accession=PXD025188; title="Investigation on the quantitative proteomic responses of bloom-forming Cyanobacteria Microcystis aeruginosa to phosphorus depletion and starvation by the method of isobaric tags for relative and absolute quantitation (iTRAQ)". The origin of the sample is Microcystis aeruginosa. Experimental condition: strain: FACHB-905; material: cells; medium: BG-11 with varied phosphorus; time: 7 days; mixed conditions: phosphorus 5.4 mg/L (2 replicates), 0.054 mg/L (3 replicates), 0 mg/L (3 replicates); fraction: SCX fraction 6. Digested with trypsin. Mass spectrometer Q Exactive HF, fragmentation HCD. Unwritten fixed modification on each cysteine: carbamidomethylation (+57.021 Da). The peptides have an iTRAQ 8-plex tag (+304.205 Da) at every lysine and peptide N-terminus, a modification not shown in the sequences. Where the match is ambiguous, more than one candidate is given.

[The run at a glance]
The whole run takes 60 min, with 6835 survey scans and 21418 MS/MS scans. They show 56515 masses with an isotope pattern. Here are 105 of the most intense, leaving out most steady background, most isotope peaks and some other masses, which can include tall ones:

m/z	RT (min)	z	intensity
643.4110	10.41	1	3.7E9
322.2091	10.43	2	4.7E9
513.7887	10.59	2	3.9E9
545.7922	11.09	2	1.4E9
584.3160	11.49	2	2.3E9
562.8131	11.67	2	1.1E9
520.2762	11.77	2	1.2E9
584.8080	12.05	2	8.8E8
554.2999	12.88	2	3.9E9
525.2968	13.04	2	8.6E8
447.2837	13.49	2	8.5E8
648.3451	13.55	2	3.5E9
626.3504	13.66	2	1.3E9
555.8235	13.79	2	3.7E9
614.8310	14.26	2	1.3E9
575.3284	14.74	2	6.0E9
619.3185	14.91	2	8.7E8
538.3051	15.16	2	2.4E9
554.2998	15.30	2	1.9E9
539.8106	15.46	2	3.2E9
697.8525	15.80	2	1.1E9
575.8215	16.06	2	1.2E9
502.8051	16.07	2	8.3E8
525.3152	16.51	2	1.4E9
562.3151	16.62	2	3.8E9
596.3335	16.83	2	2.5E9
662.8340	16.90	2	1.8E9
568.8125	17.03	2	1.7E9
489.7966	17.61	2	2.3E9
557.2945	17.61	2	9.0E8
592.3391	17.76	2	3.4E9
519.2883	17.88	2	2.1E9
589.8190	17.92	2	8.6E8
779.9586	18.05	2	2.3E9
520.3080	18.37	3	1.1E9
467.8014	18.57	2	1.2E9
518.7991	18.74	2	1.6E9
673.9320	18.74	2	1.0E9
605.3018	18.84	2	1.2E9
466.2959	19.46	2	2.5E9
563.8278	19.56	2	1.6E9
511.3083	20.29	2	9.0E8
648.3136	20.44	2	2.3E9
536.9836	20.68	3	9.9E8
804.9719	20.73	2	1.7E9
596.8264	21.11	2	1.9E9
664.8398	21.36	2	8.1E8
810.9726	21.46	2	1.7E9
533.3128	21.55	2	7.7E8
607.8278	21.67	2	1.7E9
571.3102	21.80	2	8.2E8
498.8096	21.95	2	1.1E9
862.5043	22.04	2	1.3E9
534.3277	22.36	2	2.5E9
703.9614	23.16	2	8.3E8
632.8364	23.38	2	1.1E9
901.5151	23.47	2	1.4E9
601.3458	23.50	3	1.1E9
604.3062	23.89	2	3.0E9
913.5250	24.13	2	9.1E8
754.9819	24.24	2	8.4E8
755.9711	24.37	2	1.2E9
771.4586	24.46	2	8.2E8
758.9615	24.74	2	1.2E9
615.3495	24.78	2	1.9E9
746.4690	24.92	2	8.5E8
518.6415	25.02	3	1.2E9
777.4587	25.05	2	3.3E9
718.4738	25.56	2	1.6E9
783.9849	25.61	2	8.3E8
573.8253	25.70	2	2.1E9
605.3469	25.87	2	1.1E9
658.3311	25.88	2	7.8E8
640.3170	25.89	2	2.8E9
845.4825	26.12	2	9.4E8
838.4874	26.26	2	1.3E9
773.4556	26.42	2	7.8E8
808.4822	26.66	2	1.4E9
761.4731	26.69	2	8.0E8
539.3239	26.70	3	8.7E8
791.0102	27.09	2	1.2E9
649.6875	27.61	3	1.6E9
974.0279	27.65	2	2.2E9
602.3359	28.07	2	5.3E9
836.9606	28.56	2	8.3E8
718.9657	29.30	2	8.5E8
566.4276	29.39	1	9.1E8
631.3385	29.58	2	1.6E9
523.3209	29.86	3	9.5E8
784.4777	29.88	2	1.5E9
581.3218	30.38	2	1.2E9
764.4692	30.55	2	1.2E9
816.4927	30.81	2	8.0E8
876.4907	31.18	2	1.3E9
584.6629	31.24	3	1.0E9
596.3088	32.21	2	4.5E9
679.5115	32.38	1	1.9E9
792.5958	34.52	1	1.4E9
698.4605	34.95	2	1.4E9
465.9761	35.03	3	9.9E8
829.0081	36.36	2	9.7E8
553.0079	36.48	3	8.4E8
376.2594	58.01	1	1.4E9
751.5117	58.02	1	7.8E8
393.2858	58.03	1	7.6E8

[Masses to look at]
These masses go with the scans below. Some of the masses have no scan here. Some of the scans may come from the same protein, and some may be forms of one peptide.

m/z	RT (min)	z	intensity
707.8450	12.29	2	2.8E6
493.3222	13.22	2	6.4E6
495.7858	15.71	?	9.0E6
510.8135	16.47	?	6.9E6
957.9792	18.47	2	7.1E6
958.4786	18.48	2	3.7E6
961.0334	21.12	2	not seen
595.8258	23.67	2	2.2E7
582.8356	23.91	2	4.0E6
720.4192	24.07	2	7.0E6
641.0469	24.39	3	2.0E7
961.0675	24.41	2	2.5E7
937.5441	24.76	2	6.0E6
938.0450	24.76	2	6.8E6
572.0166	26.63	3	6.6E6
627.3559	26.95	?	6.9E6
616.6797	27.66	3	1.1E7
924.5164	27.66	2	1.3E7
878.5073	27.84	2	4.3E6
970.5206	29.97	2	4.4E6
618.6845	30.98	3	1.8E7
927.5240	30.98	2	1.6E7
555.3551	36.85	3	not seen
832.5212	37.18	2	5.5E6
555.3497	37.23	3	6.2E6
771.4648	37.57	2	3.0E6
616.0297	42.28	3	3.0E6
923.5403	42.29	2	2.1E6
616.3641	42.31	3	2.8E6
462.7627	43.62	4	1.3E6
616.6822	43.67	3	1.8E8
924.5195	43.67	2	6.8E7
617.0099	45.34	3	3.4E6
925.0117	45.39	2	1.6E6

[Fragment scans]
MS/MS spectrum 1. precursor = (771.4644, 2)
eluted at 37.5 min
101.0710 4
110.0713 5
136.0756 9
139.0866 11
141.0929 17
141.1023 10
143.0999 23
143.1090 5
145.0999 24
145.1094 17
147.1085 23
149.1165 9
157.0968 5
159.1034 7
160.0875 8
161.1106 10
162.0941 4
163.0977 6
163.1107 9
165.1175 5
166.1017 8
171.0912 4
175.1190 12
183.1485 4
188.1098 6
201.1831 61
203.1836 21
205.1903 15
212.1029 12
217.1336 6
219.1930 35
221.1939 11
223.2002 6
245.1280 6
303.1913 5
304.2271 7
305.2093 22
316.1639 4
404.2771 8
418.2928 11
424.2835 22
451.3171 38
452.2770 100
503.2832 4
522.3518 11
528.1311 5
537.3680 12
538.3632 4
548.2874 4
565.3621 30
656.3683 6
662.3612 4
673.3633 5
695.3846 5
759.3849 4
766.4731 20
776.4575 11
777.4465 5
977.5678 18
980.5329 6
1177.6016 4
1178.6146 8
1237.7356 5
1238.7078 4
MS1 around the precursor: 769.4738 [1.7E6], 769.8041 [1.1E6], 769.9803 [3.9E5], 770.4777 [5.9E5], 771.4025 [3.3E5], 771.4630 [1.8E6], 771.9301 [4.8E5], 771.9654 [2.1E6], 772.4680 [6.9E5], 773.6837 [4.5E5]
Proposed sequence: FIPNPFAK, 0.70
Matched peaks: [(305.2093, "intact tag"), (316.1639, "int PFA"), (424.2835, "a1"), (451.3171, "y1"), (452.2770, "b1"), (522.3518, "y2"), (537.3680, "a2"), (565.3621, "b2"), (766.4731, "y4"), (776.4575, "b4"), (977.5678, "y6")]

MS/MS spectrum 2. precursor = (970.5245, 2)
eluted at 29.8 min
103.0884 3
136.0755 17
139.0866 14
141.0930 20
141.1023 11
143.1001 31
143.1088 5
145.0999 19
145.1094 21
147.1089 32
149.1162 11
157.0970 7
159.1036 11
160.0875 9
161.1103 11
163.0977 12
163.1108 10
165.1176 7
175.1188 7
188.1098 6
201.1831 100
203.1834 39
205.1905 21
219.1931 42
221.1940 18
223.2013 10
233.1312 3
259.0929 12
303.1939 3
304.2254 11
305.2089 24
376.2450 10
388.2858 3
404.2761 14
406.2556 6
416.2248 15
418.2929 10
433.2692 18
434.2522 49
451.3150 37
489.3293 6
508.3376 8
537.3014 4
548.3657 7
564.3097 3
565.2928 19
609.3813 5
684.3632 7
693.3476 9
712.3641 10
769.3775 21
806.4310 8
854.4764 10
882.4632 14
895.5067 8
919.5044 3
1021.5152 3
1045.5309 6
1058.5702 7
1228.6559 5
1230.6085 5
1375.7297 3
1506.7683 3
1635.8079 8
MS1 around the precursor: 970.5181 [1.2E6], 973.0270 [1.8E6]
Proposed sequence: QMELIGGYYEK via the M+1 peak, 0.70
Matched peaks: [(136.0755, "Y immonium"), (305.2089, "intact tag"), (433.2692, "b1"), (451.3150, "y1"), (564.3097, "b2"), (693.3476, "b3"), (806.4310, "b4"), (1375.7297, "y9"), (1506.7683, "y10")]

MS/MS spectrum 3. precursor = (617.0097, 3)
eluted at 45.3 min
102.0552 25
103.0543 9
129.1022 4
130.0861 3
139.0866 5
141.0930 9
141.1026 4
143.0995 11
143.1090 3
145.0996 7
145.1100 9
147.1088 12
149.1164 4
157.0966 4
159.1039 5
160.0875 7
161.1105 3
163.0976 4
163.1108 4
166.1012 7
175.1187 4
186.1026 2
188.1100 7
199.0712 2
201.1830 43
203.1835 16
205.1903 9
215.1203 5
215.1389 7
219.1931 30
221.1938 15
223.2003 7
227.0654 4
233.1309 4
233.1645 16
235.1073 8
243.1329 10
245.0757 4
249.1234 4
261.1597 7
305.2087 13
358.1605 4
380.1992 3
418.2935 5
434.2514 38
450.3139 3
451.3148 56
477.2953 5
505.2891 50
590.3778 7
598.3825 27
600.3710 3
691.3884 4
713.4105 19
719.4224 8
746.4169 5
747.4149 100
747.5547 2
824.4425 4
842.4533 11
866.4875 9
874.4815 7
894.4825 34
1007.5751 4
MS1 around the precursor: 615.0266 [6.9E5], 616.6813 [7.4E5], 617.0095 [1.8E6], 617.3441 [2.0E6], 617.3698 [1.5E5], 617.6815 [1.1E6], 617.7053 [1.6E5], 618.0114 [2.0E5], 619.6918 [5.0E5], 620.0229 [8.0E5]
Proposed sequence: EALEFLQ(+0.98)DFK, 0.98
Matched peaks: [(102.0552, "E immonium"), (215.1389, "int LE-28"), (233.1645, "int FL-28"), (243.1329, "int LE"), (245.0757, "int Q(+0.98)D"), (261.1597, "int FL"), (305.2087, "intact tag"), (358.1605, "int LQ(+0.98)D"), (434.2514, "b1"), (451.3148, "y1"), (477.2953, "a2"), (505.2891, "b2"), (590.3778, "a3"), (598.3825, "y2"), (713.4105, "y3"), (719.4224, "a4"), (747.4149, "b4"), (824.4425, "y4-18"), (842.4533, "y4"), (866.4875, "a5"), (894.4825, "b5"), (1007.5751, "b6")]

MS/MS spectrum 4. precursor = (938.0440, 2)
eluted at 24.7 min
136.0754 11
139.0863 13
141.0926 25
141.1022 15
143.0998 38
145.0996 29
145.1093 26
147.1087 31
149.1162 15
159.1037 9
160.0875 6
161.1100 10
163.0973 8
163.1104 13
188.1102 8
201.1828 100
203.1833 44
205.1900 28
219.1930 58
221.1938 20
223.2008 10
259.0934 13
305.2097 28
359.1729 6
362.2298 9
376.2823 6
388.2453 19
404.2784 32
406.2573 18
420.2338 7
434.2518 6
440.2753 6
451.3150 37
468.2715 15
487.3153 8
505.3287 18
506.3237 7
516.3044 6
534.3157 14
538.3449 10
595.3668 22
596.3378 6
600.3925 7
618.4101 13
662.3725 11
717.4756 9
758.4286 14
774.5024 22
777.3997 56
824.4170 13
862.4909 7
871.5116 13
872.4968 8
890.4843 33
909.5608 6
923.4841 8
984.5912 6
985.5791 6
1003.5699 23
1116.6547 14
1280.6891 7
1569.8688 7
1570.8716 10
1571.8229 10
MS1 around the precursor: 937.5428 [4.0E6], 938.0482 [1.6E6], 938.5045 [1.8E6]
Proposed sequence: TQQDIILYGSK via the M+1 peak, 0.99
Matched peaks: [(136.0754, "Y immonium"), (305.2097, "intact tag"), (406.2573, "b1"), (451.3150, "y1"), (506.3237, "a2"), (516.3044, "b2-18"), (534.3157, "b2"), (538.3449, "y2"), (595.3668, "y3"), (662.3725, "b3"), (758.4286, "y4"), (777.3997, "b4"), (862.4909, "a5"), (871.5116, "y5"), (890.4843, "b5"), (984.5912, "y6"), (1003.5699, "b6"), (1116.6547, "b7")]

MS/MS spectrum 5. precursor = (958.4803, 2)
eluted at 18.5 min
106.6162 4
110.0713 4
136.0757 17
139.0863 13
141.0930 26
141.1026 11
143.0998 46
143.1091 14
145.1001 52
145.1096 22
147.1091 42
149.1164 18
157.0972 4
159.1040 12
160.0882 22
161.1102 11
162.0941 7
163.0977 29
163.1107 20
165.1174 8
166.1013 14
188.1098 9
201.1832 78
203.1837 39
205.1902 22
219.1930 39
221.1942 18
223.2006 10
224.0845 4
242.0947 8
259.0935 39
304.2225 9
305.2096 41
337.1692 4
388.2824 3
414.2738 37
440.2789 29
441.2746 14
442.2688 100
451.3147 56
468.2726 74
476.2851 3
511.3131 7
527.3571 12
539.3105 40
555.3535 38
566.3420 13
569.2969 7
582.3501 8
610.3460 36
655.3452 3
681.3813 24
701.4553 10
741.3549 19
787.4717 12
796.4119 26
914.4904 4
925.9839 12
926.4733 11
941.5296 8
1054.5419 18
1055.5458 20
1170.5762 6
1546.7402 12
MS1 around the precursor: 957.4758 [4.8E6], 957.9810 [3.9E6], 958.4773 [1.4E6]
Proposed sequence: YAAAN(+0.98)GM(+15.99)GYQDK via the M+2 peak, 0.90
Matched peaks: [(136.0757, "Y immonium"), (305.2096, "intact tag"), (440.2789, "a1"), (451.3147, "y1"), (468.2726, "b1"), (511.3131, "a2"), (539.3105, "b2"), (566.3420, "y2"), (582.3501, "a3"), (610.3460, "b3"), (681.3813, "b4"), (796.4119, "b5"), (914.4904, "y5"), (1054.5419, "y7-64"), (1055.5458, "y7-64 13C")]

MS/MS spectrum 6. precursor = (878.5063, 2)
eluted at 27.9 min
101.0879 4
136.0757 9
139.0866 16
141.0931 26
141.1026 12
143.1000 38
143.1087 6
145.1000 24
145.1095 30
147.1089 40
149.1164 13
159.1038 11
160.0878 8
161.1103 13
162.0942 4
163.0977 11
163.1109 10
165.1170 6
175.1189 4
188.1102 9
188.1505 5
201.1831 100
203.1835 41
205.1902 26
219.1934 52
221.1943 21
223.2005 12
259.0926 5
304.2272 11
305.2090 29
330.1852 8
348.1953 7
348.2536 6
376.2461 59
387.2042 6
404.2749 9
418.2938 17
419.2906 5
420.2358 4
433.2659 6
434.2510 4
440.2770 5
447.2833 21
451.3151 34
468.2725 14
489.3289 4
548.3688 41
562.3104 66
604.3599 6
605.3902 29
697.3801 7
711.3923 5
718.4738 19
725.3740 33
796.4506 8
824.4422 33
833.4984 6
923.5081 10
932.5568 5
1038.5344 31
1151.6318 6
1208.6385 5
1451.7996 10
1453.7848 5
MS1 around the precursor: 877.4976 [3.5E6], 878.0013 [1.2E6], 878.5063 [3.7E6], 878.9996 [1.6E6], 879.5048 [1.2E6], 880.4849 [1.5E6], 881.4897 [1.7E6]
Proposed sequence: AADYVVDIGPK, 0.99
Matched peaks: [(136.0757, "Y immonium"), (305.2090, "intact tag"), (348.2536, "a1"), (376.2461, "b1"), (419.2906, "a2"), (447.2833, "b2"), (451.3151, "y1"), (548.3688, "y2"), (562.3104, "b3"), (605.3902, "y3"), (697.3801, "a4"), (718.4738, "y4"), (725.3740, "b4"), (796.4506, "a5"), (824.4422, "b5"), (833.4984, "y5"), (923.5081, "b6"), (932.5568, "y6"), (1038.5344, "b7"), (1151.6318, "b8"), (1208.6385, "b9")]

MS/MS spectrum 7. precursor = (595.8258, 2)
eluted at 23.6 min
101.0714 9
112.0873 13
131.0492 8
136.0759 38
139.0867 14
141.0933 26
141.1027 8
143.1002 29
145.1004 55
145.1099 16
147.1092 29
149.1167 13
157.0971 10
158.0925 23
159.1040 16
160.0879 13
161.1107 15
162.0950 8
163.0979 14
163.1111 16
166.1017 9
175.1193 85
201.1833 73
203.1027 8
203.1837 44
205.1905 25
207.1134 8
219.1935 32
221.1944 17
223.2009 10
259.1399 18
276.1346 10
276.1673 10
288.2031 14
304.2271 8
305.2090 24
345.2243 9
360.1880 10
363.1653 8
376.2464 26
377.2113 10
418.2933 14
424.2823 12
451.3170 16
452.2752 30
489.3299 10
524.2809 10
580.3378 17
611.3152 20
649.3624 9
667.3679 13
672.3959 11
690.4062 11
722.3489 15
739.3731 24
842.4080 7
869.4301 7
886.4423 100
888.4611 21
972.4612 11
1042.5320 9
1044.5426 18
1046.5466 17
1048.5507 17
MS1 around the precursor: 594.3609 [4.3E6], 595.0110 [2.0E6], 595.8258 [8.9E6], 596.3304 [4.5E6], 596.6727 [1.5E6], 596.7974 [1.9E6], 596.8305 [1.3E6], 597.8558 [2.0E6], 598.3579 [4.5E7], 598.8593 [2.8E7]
Proposed sequence: FQSFTTR, 0.99
Matched peaks: [(101.0714, "Q immonium"), (112.0873, "R-17 immonium"), (158.0925, "y1-17"), (175.1193, "y1"), (259.1399, "y2-17"), (276.1673, "y2"), (305.2090, "intact tag"), (360.1880, "y3-17"), (363.1653, "int QSF"), (377.2113, "y3"), (424.2823, "a1"), (452.2752, "b1"), (524.2809, "y4"), (580.3378, "b2"), (611.3152, "y5"), (649.3624, "b3-18"), (667.3679, "b3"), (722.3489, "y6-17"), (739.3731, "y6")]

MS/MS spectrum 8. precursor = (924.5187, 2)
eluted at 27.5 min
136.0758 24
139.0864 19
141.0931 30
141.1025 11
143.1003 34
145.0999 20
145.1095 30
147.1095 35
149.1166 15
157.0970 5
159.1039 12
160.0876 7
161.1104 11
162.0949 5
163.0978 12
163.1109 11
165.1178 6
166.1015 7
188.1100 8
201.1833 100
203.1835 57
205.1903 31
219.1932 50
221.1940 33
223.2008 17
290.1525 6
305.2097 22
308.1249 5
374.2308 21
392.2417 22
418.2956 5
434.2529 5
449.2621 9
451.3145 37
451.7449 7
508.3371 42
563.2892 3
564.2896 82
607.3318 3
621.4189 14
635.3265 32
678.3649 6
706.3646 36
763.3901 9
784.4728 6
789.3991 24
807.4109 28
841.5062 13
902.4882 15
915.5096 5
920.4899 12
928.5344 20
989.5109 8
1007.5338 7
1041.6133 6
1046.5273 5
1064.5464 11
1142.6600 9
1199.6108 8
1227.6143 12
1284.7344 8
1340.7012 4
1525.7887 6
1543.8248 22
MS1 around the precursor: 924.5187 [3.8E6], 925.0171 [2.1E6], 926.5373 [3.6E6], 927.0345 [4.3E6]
Proposed sequence: SGDAATISGYLGK, 0.99
Matched peaks: [(136.0758, "Y immonium"), (305.2097, "intact tag"), (308.1249, "int SGY"), (392.2417, "b1"), (449.2621, "b2"), (451.3145, "y1"), (508.3371, "y2"), (564.2896, "b3"), (607.3318, "a4"), (621.4189, "y3"), (635.3265, "b4"), (678.3649, "a5"), (706.3646, "b5"), (784.4728, "y4"), (789.3991, "b6-18"), (807.4109, "b6"), (841.5062, "y5"), (902.4882, "b7-18"), (915.5096, "precursor-18(2+)"), (920.4899, "b7"), (928.5344, "y6"), (989.5109, "b8-18"), (1007.5338, "b8"), (1041.6133, "y7"), (1046.5273, "b9-18"), (1064.5464, "b9"), (1142.6600, "y8"), (1199.6108, "a10"), (1227.6143, "b10"), (1284.7344, "y10"), (1340.7012, "b11")]

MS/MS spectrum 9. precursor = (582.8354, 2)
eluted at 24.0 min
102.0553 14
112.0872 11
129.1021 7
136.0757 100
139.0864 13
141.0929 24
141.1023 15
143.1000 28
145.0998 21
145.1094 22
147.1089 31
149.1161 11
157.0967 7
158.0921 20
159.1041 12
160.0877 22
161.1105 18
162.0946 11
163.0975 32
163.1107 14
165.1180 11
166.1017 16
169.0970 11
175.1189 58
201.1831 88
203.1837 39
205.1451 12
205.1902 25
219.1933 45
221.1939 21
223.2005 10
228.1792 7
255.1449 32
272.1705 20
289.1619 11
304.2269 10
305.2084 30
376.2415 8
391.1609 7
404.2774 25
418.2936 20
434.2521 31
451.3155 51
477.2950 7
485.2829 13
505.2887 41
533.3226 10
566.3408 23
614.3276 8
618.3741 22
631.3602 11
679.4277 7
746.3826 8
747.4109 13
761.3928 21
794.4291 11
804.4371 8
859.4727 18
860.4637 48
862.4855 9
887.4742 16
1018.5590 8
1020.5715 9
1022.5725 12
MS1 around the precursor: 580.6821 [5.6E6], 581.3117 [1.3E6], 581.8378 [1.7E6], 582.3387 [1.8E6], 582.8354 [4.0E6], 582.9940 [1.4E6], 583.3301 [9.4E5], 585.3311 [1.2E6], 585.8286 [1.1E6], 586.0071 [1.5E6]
Proposed sequence: VFENVPR, 0.99
Matched peaks: [(102.0553, "E immonium"), (112.0872, "R-17 immonium"), (158.0921, "y1-17"), (175.1189, "y1"), (255.1449, "y2-17"), (272.1705, "y2"), (404.2774, "b1"), (485.2829, "y4"), (614.3276, "y5"), (761.3928, "y6"), (794.4291, "b4")]

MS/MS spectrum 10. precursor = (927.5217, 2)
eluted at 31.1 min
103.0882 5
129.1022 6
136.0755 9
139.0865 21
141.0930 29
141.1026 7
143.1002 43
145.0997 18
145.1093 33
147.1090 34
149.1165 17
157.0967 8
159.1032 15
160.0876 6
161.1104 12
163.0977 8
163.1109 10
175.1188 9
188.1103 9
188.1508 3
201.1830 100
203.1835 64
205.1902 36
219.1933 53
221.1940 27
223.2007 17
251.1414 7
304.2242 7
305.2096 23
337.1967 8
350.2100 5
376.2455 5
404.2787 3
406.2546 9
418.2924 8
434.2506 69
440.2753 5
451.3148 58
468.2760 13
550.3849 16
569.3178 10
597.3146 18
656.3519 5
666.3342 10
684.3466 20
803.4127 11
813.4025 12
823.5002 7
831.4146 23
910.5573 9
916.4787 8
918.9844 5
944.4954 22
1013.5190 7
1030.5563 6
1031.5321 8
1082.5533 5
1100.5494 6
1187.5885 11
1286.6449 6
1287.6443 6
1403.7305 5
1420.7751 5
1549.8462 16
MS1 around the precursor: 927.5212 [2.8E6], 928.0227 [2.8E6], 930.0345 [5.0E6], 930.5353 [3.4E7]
Proposed sequence: EYSFLSSSVVK, 0.99
Matched peaks: [(136.0755, "Y immonium"), (305.2096, "intact tag"), (406.2546, "a1"), (434.2506, "b1"), (451.3148, "y1"), (550.3849, "y2"), (569.3178, "a2"), (597.3146, "b2"), (656.3519, "a3"), (666.3342, "b3-18"), (684.3466, "b3"), (813.4025, "b4-18"), (831.4146, "b4"), (910.5573, "y6"), (944.4954, "b5"), (1013.5190, "b6-18"), (1031.5321, "b6"), (1100.5494, "b7-18"), (1187.5885, "b8-18"), (1286.6449, "b9-18"), (1287.6443, "b9-18 13C"), (1403.7305, "b10"), (1420.7751, "y10")]

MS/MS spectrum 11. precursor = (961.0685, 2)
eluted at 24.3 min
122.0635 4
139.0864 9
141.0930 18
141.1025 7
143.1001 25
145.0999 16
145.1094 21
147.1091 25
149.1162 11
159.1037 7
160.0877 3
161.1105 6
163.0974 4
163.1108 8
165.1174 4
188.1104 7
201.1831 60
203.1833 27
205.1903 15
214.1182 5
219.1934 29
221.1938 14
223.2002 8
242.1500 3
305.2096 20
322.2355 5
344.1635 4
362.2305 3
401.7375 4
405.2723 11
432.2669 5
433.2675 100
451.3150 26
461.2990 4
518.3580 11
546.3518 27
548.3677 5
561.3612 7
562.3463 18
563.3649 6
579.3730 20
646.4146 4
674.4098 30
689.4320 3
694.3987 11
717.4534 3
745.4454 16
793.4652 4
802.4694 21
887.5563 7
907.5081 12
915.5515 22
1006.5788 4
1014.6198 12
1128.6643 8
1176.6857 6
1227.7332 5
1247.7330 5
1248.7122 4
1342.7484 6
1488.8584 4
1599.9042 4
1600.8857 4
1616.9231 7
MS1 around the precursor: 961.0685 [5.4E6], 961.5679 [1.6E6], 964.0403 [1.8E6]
Proposed sequence: QIQAGLVNVDQK, 0.99
Matched peaks: [(214.1182, "int VN"), (242.1500, "int IQ"), (305.2096, "intact tag"), (405.2723, "a1"), (433.2675, "b1"), (451.3150, "y1"), (518.3580, "a2"), (546.3518, "b2"), (561.3612, "y2-18"), (562.3463, "y2-17"), (579.3730, "y2"), (646.4146, "a3"), (674.4098, "b3"), (694.3987, "y3"), (717.4534, "a4"), (745.4454, "b4"), (793.4652, "y4"), (802.4694, "b5"), (887.5563, "a6"), (907.5081, "y5"), (915.5515, "b6"), (1006.5788, "y6"), (1014.6198, "b7"), (1128.6643, "b8"), (1176.6857, "y8"), (1227.7332, "b9"), (1342.7484, "b10"), (1488.8584, "y11")]

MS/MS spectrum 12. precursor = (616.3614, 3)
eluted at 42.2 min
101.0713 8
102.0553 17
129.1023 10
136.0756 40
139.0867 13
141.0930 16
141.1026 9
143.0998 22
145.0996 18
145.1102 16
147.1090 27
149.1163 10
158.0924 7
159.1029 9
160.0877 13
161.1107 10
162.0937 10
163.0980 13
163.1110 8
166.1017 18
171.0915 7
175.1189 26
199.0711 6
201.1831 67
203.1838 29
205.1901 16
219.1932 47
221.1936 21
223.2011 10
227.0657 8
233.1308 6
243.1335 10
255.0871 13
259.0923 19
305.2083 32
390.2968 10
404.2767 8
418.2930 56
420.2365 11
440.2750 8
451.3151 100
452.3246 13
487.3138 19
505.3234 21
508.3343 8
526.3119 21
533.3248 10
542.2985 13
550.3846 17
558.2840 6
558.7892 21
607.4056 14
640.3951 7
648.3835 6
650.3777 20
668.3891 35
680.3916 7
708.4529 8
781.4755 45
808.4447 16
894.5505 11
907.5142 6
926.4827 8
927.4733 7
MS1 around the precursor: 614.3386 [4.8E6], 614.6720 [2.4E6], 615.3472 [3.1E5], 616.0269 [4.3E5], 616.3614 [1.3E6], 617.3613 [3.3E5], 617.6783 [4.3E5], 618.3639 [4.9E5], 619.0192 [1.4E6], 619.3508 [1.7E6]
Proposed sequence: LSYLLEDTGVK via the M+1 peak, 0.99
Matched peaks: [(102.0553, "E immonium"), (136.0756, "Y immonium"), (390.2968, "a1"), (418.2930, "b1"), (451.3151, "y1"), (487.3138, "b2-18"), (505.3234, "b2"), (550.3846, "y2"), (607.4056, "y3"), (640.3951, "a3"), (650.3777, "b3-18"), (668.3891, "b3"), (708.4529, "y4"), (781.4755, "b4"), (894.5505, "b5")]

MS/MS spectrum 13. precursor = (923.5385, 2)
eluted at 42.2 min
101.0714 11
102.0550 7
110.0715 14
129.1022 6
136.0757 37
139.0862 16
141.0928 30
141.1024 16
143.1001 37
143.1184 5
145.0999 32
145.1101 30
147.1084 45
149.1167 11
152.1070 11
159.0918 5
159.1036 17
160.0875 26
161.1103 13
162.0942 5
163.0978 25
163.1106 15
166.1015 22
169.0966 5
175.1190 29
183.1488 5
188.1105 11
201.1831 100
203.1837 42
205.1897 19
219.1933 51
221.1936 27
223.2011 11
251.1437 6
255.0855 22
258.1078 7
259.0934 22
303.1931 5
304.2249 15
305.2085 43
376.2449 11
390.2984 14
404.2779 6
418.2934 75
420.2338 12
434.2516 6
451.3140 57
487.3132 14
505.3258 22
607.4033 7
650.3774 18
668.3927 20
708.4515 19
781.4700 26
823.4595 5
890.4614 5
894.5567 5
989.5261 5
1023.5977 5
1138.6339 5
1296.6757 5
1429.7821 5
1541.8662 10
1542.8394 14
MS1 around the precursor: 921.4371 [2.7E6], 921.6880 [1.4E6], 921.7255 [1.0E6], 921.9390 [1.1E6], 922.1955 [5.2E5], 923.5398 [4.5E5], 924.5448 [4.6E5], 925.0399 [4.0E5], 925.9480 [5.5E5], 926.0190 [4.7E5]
Proposed sequence: LSYLLEDTGVK, 0.99
Matched peaks: [(102.0550, "E immonium"), (136.0757, "Y immonium"), (305.2085, "intact tag"), (390.2984, "a1"), (418.2934, "b1"), (451.3140, "y1"), (487.3132, "b2-18"), (505.3258, "b2"), (607.4033, "y3"), (650.3774, "b3-18"), (668.3927, "b3"), (708.4515, "y4"), (781.4700, "b4"), (894.5567, "b5"), (1023.5977, "b6"), (1138.6339, "b7"), (1296.6757, "b9")]

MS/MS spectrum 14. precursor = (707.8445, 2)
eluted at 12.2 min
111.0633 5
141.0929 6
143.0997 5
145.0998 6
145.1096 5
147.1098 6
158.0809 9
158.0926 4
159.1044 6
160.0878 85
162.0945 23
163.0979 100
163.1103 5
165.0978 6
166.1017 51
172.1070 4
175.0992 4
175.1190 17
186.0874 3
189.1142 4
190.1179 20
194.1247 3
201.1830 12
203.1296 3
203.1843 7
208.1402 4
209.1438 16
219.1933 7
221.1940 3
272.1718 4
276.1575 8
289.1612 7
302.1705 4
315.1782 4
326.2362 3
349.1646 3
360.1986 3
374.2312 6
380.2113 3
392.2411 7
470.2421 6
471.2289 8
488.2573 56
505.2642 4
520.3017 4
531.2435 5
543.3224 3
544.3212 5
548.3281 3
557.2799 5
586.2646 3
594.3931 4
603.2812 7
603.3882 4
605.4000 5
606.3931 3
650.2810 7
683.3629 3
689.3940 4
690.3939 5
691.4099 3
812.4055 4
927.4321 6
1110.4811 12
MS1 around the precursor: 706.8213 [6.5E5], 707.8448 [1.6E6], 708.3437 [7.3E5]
Proposed sequence: SQYEN(+0.98)QGQR, 0.99
Matched peaks: [(158.0926, "y1-17"), (175.1190, "y1"), (360.1986, "y3"), (392.2411, "b1"), (470.2421, "y4-18"), (471.2289, "y4-17"), (488.2573, "y4"), (520.3017, "b2"), (603.2812, "y5"), (683.3629, "b3"), (812.4055, "b4"), (927.4321, "b5")]

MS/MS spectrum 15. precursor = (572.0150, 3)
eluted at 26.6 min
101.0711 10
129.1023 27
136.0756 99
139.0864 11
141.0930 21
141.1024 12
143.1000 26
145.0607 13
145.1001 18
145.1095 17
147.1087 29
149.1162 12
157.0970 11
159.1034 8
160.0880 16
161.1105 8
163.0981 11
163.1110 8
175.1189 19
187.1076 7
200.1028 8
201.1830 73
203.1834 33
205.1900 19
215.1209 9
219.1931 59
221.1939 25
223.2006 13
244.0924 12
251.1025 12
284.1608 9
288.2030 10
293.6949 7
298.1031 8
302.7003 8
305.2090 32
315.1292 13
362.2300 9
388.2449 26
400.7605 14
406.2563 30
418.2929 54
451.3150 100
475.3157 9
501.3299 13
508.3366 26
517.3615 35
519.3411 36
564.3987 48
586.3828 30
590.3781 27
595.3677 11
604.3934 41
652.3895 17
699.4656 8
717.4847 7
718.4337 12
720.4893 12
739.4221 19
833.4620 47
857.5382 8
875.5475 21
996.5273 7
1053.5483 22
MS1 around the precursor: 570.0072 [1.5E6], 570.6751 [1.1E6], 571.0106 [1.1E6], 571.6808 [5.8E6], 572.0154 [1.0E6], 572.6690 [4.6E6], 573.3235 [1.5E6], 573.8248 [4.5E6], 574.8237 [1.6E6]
Proposed sequence: LVSITGVSGSGK via the M+1 peak, 0.99
Matched peaks: [(305.2090, "intact tag"), (418.2929, "b1"), (451.3150, "y1"), (508.3366, "y2"), (517.3615, "b2"), (586.3828, "b3-18"), (595.3677, "y3"), (604.3934, "b3"), (652.3895, "y4"), (699.4656, "b4-18"), (739.4221, "y5"), (857.5382, "b6-18"), (875.5475, "b6")]

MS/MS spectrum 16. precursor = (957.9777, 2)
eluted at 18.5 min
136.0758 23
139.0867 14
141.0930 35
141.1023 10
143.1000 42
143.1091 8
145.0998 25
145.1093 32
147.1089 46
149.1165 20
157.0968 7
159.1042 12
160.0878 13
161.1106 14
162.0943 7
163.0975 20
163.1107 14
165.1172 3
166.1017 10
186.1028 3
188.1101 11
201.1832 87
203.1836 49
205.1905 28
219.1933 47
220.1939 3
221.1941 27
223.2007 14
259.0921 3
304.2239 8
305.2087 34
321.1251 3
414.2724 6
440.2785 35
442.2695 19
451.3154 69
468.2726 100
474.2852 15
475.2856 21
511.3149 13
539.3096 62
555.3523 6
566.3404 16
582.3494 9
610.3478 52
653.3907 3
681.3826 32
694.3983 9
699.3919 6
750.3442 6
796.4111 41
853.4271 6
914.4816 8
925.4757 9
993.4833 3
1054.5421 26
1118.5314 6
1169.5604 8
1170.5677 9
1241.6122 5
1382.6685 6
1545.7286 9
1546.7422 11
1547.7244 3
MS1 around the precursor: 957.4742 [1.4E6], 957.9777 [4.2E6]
Proposed sequence: YAAAN(+0.98)GM(+15.99)GYQDK via the M+1 peak, 0.90
Matched peaks: [(136.0758, "Y immonium"), (305.2087, "intact tag"), (440.2785, "a1"), (451.3154, "y1"), (468.2726, "b1"), (511.3149, "a2"), (539.3096, "b2"), (566.3404, "y2"), (582.3494, "a3"), (610.3478, "b3"), (653.3907, "a4"), (681.3826, "b4"), (694.3983, "y3"), (796.4111, "b5"), (853.4271, "b6"), (914.4816, "y5"), (925.4757, "precursor-64(2+)"), (993.4833, "b8-64"), (1054.5421, "y7-64"), (1118.5314, "y7"), (1169.5604, "y8-64"), (1170.5677, "y8-64 13C"), (1382.6685, "y11-64")]

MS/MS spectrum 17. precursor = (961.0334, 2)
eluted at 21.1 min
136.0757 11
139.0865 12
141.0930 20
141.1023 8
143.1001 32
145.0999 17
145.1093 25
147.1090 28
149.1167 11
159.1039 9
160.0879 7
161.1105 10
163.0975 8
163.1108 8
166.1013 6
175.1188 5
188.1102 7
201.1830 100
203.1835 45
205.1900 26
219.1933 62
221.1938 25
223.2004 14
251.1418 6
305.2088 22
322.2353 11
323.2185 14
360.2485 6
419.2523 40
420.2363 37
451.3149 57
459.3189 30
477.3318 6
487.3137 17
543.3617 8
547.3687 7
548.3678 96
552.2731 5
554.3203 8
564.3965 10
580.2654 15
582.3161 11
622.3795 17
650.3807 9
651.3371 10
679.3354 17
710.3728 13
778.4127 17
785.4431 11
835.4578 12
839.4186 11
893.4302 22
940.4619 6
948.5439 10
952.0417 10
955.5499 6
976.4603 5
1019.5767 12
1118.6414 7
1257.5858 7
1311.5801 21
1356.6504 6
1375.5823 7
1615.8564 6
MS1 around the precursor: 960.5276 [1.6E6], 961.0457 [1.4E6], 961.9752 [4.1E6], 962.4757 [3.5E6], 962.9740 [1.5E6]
Proposed sequence: NYQETTSEVIK via the M+1 peak, 0.99
Matched peaks: [(136.0757, "Y immonium"), (305.2088, "intact tag"), (419.2523, "b1"), (451.3149, "y1"), (547.3687, "y2-17"), (548.3678, "y2-17 13C"), (554.3203, "a2"), (564.3965, "y2"), (582.3161, "b2"), (710.3728, "b3"), (839.4186, "b4"), (940.4619, "b5"), (1257.5858, "b8"), (1356.6504, "b9")]

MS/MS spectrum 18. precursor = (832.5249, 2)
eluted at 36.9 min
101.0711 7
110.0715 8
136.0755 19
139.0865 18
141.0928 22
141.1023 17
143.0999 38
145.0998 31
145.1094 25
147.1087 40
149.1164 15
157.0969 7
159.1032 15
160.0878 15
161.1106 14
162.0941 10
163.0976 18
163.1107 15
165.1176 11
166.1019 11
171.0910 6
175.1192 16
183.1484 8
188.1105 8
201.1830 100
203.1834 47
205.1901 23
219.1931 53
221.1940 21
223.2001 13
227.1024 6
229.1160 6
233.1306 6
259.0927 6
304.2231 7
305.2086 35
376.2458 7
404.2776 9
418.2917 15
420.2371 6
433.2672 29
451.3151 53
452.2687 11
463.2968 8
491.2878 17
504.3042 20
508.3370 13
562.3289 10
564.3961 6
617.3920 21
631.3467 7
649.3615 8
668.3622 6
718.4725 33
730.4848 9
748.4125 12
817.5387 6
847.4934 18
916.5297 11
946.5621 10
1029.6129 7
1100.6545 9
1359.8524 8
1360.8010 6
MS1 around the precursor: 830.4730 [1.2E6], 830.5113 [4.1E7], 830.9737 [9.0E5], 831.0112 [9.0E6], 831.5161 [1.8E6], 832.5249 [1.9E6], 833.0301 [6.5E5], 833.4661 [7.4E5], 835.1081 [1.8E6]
Proposed sequence: QALIGELALK, 0.90
Matched peaks: [(101.0711, "Q immonium"), (305.2086, "intact tag"), (433.2672, "b1"), (451.3151, "y1"), (504.3042, "b2"), (564.3961, "y2"), (617.3920, "b3"), (916.5297, "b6"), (1029.6129, "b7"), (1100.6545, "b8")]

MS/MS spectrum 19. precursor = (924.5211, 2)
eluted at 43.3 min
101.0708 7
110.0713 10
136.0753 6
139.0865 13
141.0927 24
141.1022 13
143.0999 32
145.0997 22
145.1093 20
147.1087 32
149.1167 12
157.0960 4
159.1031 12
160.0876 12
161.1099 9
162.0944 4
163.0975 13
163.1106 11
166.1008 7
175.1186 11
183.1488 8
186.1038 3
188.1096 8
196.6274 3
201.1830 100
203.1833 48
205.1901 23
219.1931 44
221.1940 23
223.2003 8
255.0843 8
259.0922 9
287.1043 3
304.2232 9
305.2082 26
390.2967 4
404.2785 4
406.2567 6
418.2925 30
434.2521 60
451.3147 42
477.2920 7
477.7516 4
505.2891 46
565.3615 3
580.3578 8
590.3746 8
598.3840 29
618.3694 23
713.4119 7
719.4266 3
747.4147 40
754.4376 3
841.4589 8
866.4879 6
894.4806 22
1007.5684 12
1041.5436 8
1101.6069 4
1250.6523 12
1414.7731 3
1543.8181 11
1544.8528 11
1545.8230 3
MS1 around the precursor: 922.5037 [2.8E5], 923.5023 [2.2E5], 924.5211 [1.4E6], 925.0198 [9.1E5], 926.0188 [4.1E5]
Relative to scan 3, this peptide measures about 0.98 Da lighter. The peaks in common include scan 3's b1, b2, b4, b5, b6, y1, y2 and y3. Shifted by that mass: that scan's y4 to 841.4589.
Proposed sequence: EALEFLQDFK, 0.99
Matched peaks: [(101.0708, "Q immonium"), (305.2082, "intact tag"), (406.2567, "a1"), (434.2521, "b1"), (451.3147, "y1"), (477.2920, "a2"), (505.2891, "b2"), (590.3746, "a3"), (598.3840, "y2"), (618.3694, "b3"), (713.4119, "y3"), (747.4147, "b4"), (841.4589, "y4"), (866.4879, "a5"), (894.4806, "b5"), (1007.5684, "b6"), (1101.6069, "y6"), (1250.6523, "b8"), (1414.7731, "y9")]

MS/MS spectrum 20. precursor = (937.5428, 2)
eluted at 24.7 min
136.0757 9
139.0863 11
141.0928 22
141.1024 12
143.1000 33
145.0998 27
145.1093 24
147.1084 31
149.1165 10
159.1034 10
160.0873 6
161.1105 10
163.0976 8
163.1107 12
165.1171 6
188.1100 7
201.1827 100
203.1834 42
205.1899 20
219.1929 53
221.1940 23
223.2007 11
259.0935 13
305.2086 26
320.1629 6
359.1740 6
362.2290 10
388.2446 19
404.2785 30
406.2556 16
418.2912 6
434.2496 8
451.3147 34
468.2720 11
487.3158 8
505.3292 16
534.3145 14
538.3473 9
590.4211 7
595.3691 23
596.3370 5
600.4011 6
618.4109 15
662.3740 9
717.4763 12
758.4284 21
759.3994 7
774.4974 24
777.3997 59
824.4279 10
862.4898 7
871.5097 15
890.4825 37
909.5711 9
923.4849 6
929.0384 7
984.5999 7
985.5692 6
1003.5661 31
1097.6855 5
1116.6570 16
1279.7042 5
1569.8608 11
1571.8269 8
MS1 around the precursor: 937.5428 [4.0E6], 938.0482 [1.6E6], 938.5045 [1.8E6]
Proposed sequence: TQQDIILYGSK, 0.99
Matched peaks: [(136.0757, "Y immonium"), (305.2086, "intact tag"), (406.2556, "b1"), (451.3147, "y1"), (534.3145, "b2"), (538.3473, "y2"), (595.3691, "y3"), (662.3740, "b3"), (758.4284, "y4"), (759.3994, "b4-18"), (777.3997, "b4"), (862.4898, "a5"), (871.5097, "y5"), (890.4825, "b5"), (929.0384, "precursor-17(2+)"), (984.5999, "y6"), (985.5692, "b6-18"), (1003.5661, "b6"), (1097.6855, "y7"), (1116.6570, "b7"), (1279.7042, "b8")]

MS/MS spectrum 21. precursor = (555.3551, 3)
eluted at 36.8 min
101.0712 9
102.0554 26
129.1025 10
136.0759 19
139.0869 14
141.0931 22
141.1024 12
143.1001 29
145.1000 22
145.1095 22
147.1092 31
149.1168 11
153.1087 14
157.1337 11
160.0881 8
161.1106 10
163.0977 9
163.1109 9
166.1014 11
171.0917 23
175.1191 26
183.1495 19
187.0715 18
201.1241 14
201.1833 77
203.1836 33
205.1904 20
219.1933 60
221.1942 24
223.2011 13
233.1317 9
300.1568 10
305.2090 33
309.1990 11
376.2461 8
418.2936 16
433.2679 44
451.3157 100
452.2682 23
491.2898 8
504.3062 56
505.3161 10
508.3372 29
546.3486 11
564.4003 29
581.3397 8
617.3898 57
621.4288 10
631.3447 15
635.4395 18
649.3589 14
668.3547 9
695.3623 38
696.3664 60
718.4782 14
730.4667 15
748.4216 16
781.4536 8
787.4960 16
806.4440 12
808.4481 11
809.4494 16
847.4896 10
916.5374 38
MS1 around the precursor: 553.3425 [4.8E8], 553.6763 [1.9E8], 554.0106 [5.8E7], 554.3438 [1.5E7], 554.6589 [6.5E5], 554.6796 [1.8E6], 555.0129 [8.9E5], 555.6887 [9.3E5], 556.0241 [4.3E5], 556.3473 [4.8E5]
Same neutral mass as scan 18, in a different charge state and at about the same time. Recurring here: scan 18's b1, b2, b3, b6, y1 and y2.
Proposed sequence: QALIGELALK, 0.99
Matched peaks: [(101.0712, "Q immonium"), (102.0554, "E immonium"), (300.1568, "int IGE"), (305.2090, "intact tag"), (433.2679, "b1"), (451.3157, "y1"), (504.3062, "b2"), (564.4003, "y2"), (617.3898, "b3"), (635.4395, "y3"), (730.4667, "b4"), (787.4960, "b5"), (916.5374, "b6")]

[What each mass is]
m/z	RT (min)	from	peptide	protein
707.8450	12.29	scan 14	SQYEN(+0.98)QGQR	DUF2252 domain-containing protein (B0JM25)
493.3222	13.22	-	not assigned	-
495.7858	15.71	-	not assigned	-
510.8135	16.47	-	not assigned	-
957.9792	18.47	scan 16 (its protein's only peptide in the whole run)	YAAAN(+0.98)GM(+15.99)GYQDK via the M+1 peak	psb28 (rests on one peptide)
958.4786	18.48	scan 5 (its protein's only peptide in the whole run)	YAAAN(+0.98)GM(+15.99)GYQDK via the M+2 peak	psb28 (rests on one peptide)
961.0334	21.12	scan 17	NYQETTSEVIK via the M+1 peak	uvrA
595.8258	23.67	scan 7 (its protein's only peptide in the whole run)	FQSFTTR	psb28 (rests on one peptide)
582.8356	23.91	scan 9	VFENVPR	uvrA
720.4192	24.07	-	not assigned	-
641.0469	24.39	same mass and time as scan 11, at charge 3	QIQAGLVNVDQK	tpi
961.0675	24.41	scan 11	QIQAGLVNVDQK	tpi
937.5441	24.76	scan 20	TQQDIILYGSK	uvrA
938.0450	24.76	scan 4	TQQDIILYGSK via the M+1 peak	uvrA
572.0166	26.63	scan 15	LVSITGVSGSGK via the M+1 peak	uvrA
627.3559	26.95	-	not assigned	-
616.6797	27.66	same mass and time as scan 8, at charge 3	SGDAATISGYLGK	DUF2252 domain-containing protein (B0JM25)
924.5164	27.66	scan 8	SGDAATISGYLGK	DUF2252 domain-containing protein (B0JM25)
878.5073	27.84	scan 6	AADYVVDIGPK	uvrA
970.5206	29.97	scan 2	QMELIGGYYEK via the M+1 peak (uncertain)	mcyA, if the peptide is right
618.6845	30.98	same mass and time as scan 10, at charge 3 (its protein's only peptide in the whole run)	EYSFLSSSVVK	coaD (rests on one peptide)
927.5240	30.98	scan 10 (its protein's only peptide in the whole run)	EYSFLSSSVVK	coaD (rests on one peptide)
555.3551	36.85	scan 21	QALIGELALK	uvrA
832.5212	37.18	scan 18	QALIGELALK	uvrA
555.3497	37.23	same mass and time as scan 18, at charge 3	QALIGELALK	uvrA
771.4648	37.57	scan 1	FIPNPFAK (uncertain)	mcyA, if the peptide is right
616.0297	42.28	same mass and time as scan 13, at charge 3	LSYLLEDTGVK	mcyA
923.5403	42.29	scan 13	LSYLLEDTGVK	mcyA
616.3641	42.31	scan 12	LSYLLEDTGVK via the M+1 peak	mcyA
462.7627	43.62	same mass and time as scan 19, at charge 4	EALEFLQDFK	tpi
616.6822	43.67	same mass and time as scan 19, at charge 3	EALEFLQDFK	tpi
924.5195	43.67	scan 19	EALEFLQDFK	tpi
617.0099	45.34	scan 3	EALEFLQ(+0.98)DFK	tpi
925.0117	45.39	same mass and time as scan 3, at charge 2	EALEFLQ(+0.98)DFK	tpi

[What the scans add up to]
- Scans 3, 11 and 19: 2 peptides of Triosephosphate isomerase (tpi, B0JSQ7). These scans cover residues 7-16 and 136-147 of its 230 residues.
- Scans 4, 6, 9, 15, 17, 18, 20 and 21: 6 peptides of UvrABC system protein A (uvrA, B0JMD4). These scans cover residues 351-361, 392-402, 460-469, 561-571, 642-653 and 805-811 of its 959 residues.
- Scans 5, 7 and 16: 2 peptides of Photosystem II reaction center Psb28 protein (psb28, B0JI67). These scans cover residues 45-51 and 108-119 of its 119 residues.
- Scans 8 and 14: 2 peptides of DUF2252 domain-containing protein (MAE_02200, B0JM25). These scans cover residues 334-342 and 409-421 of its 464 residues.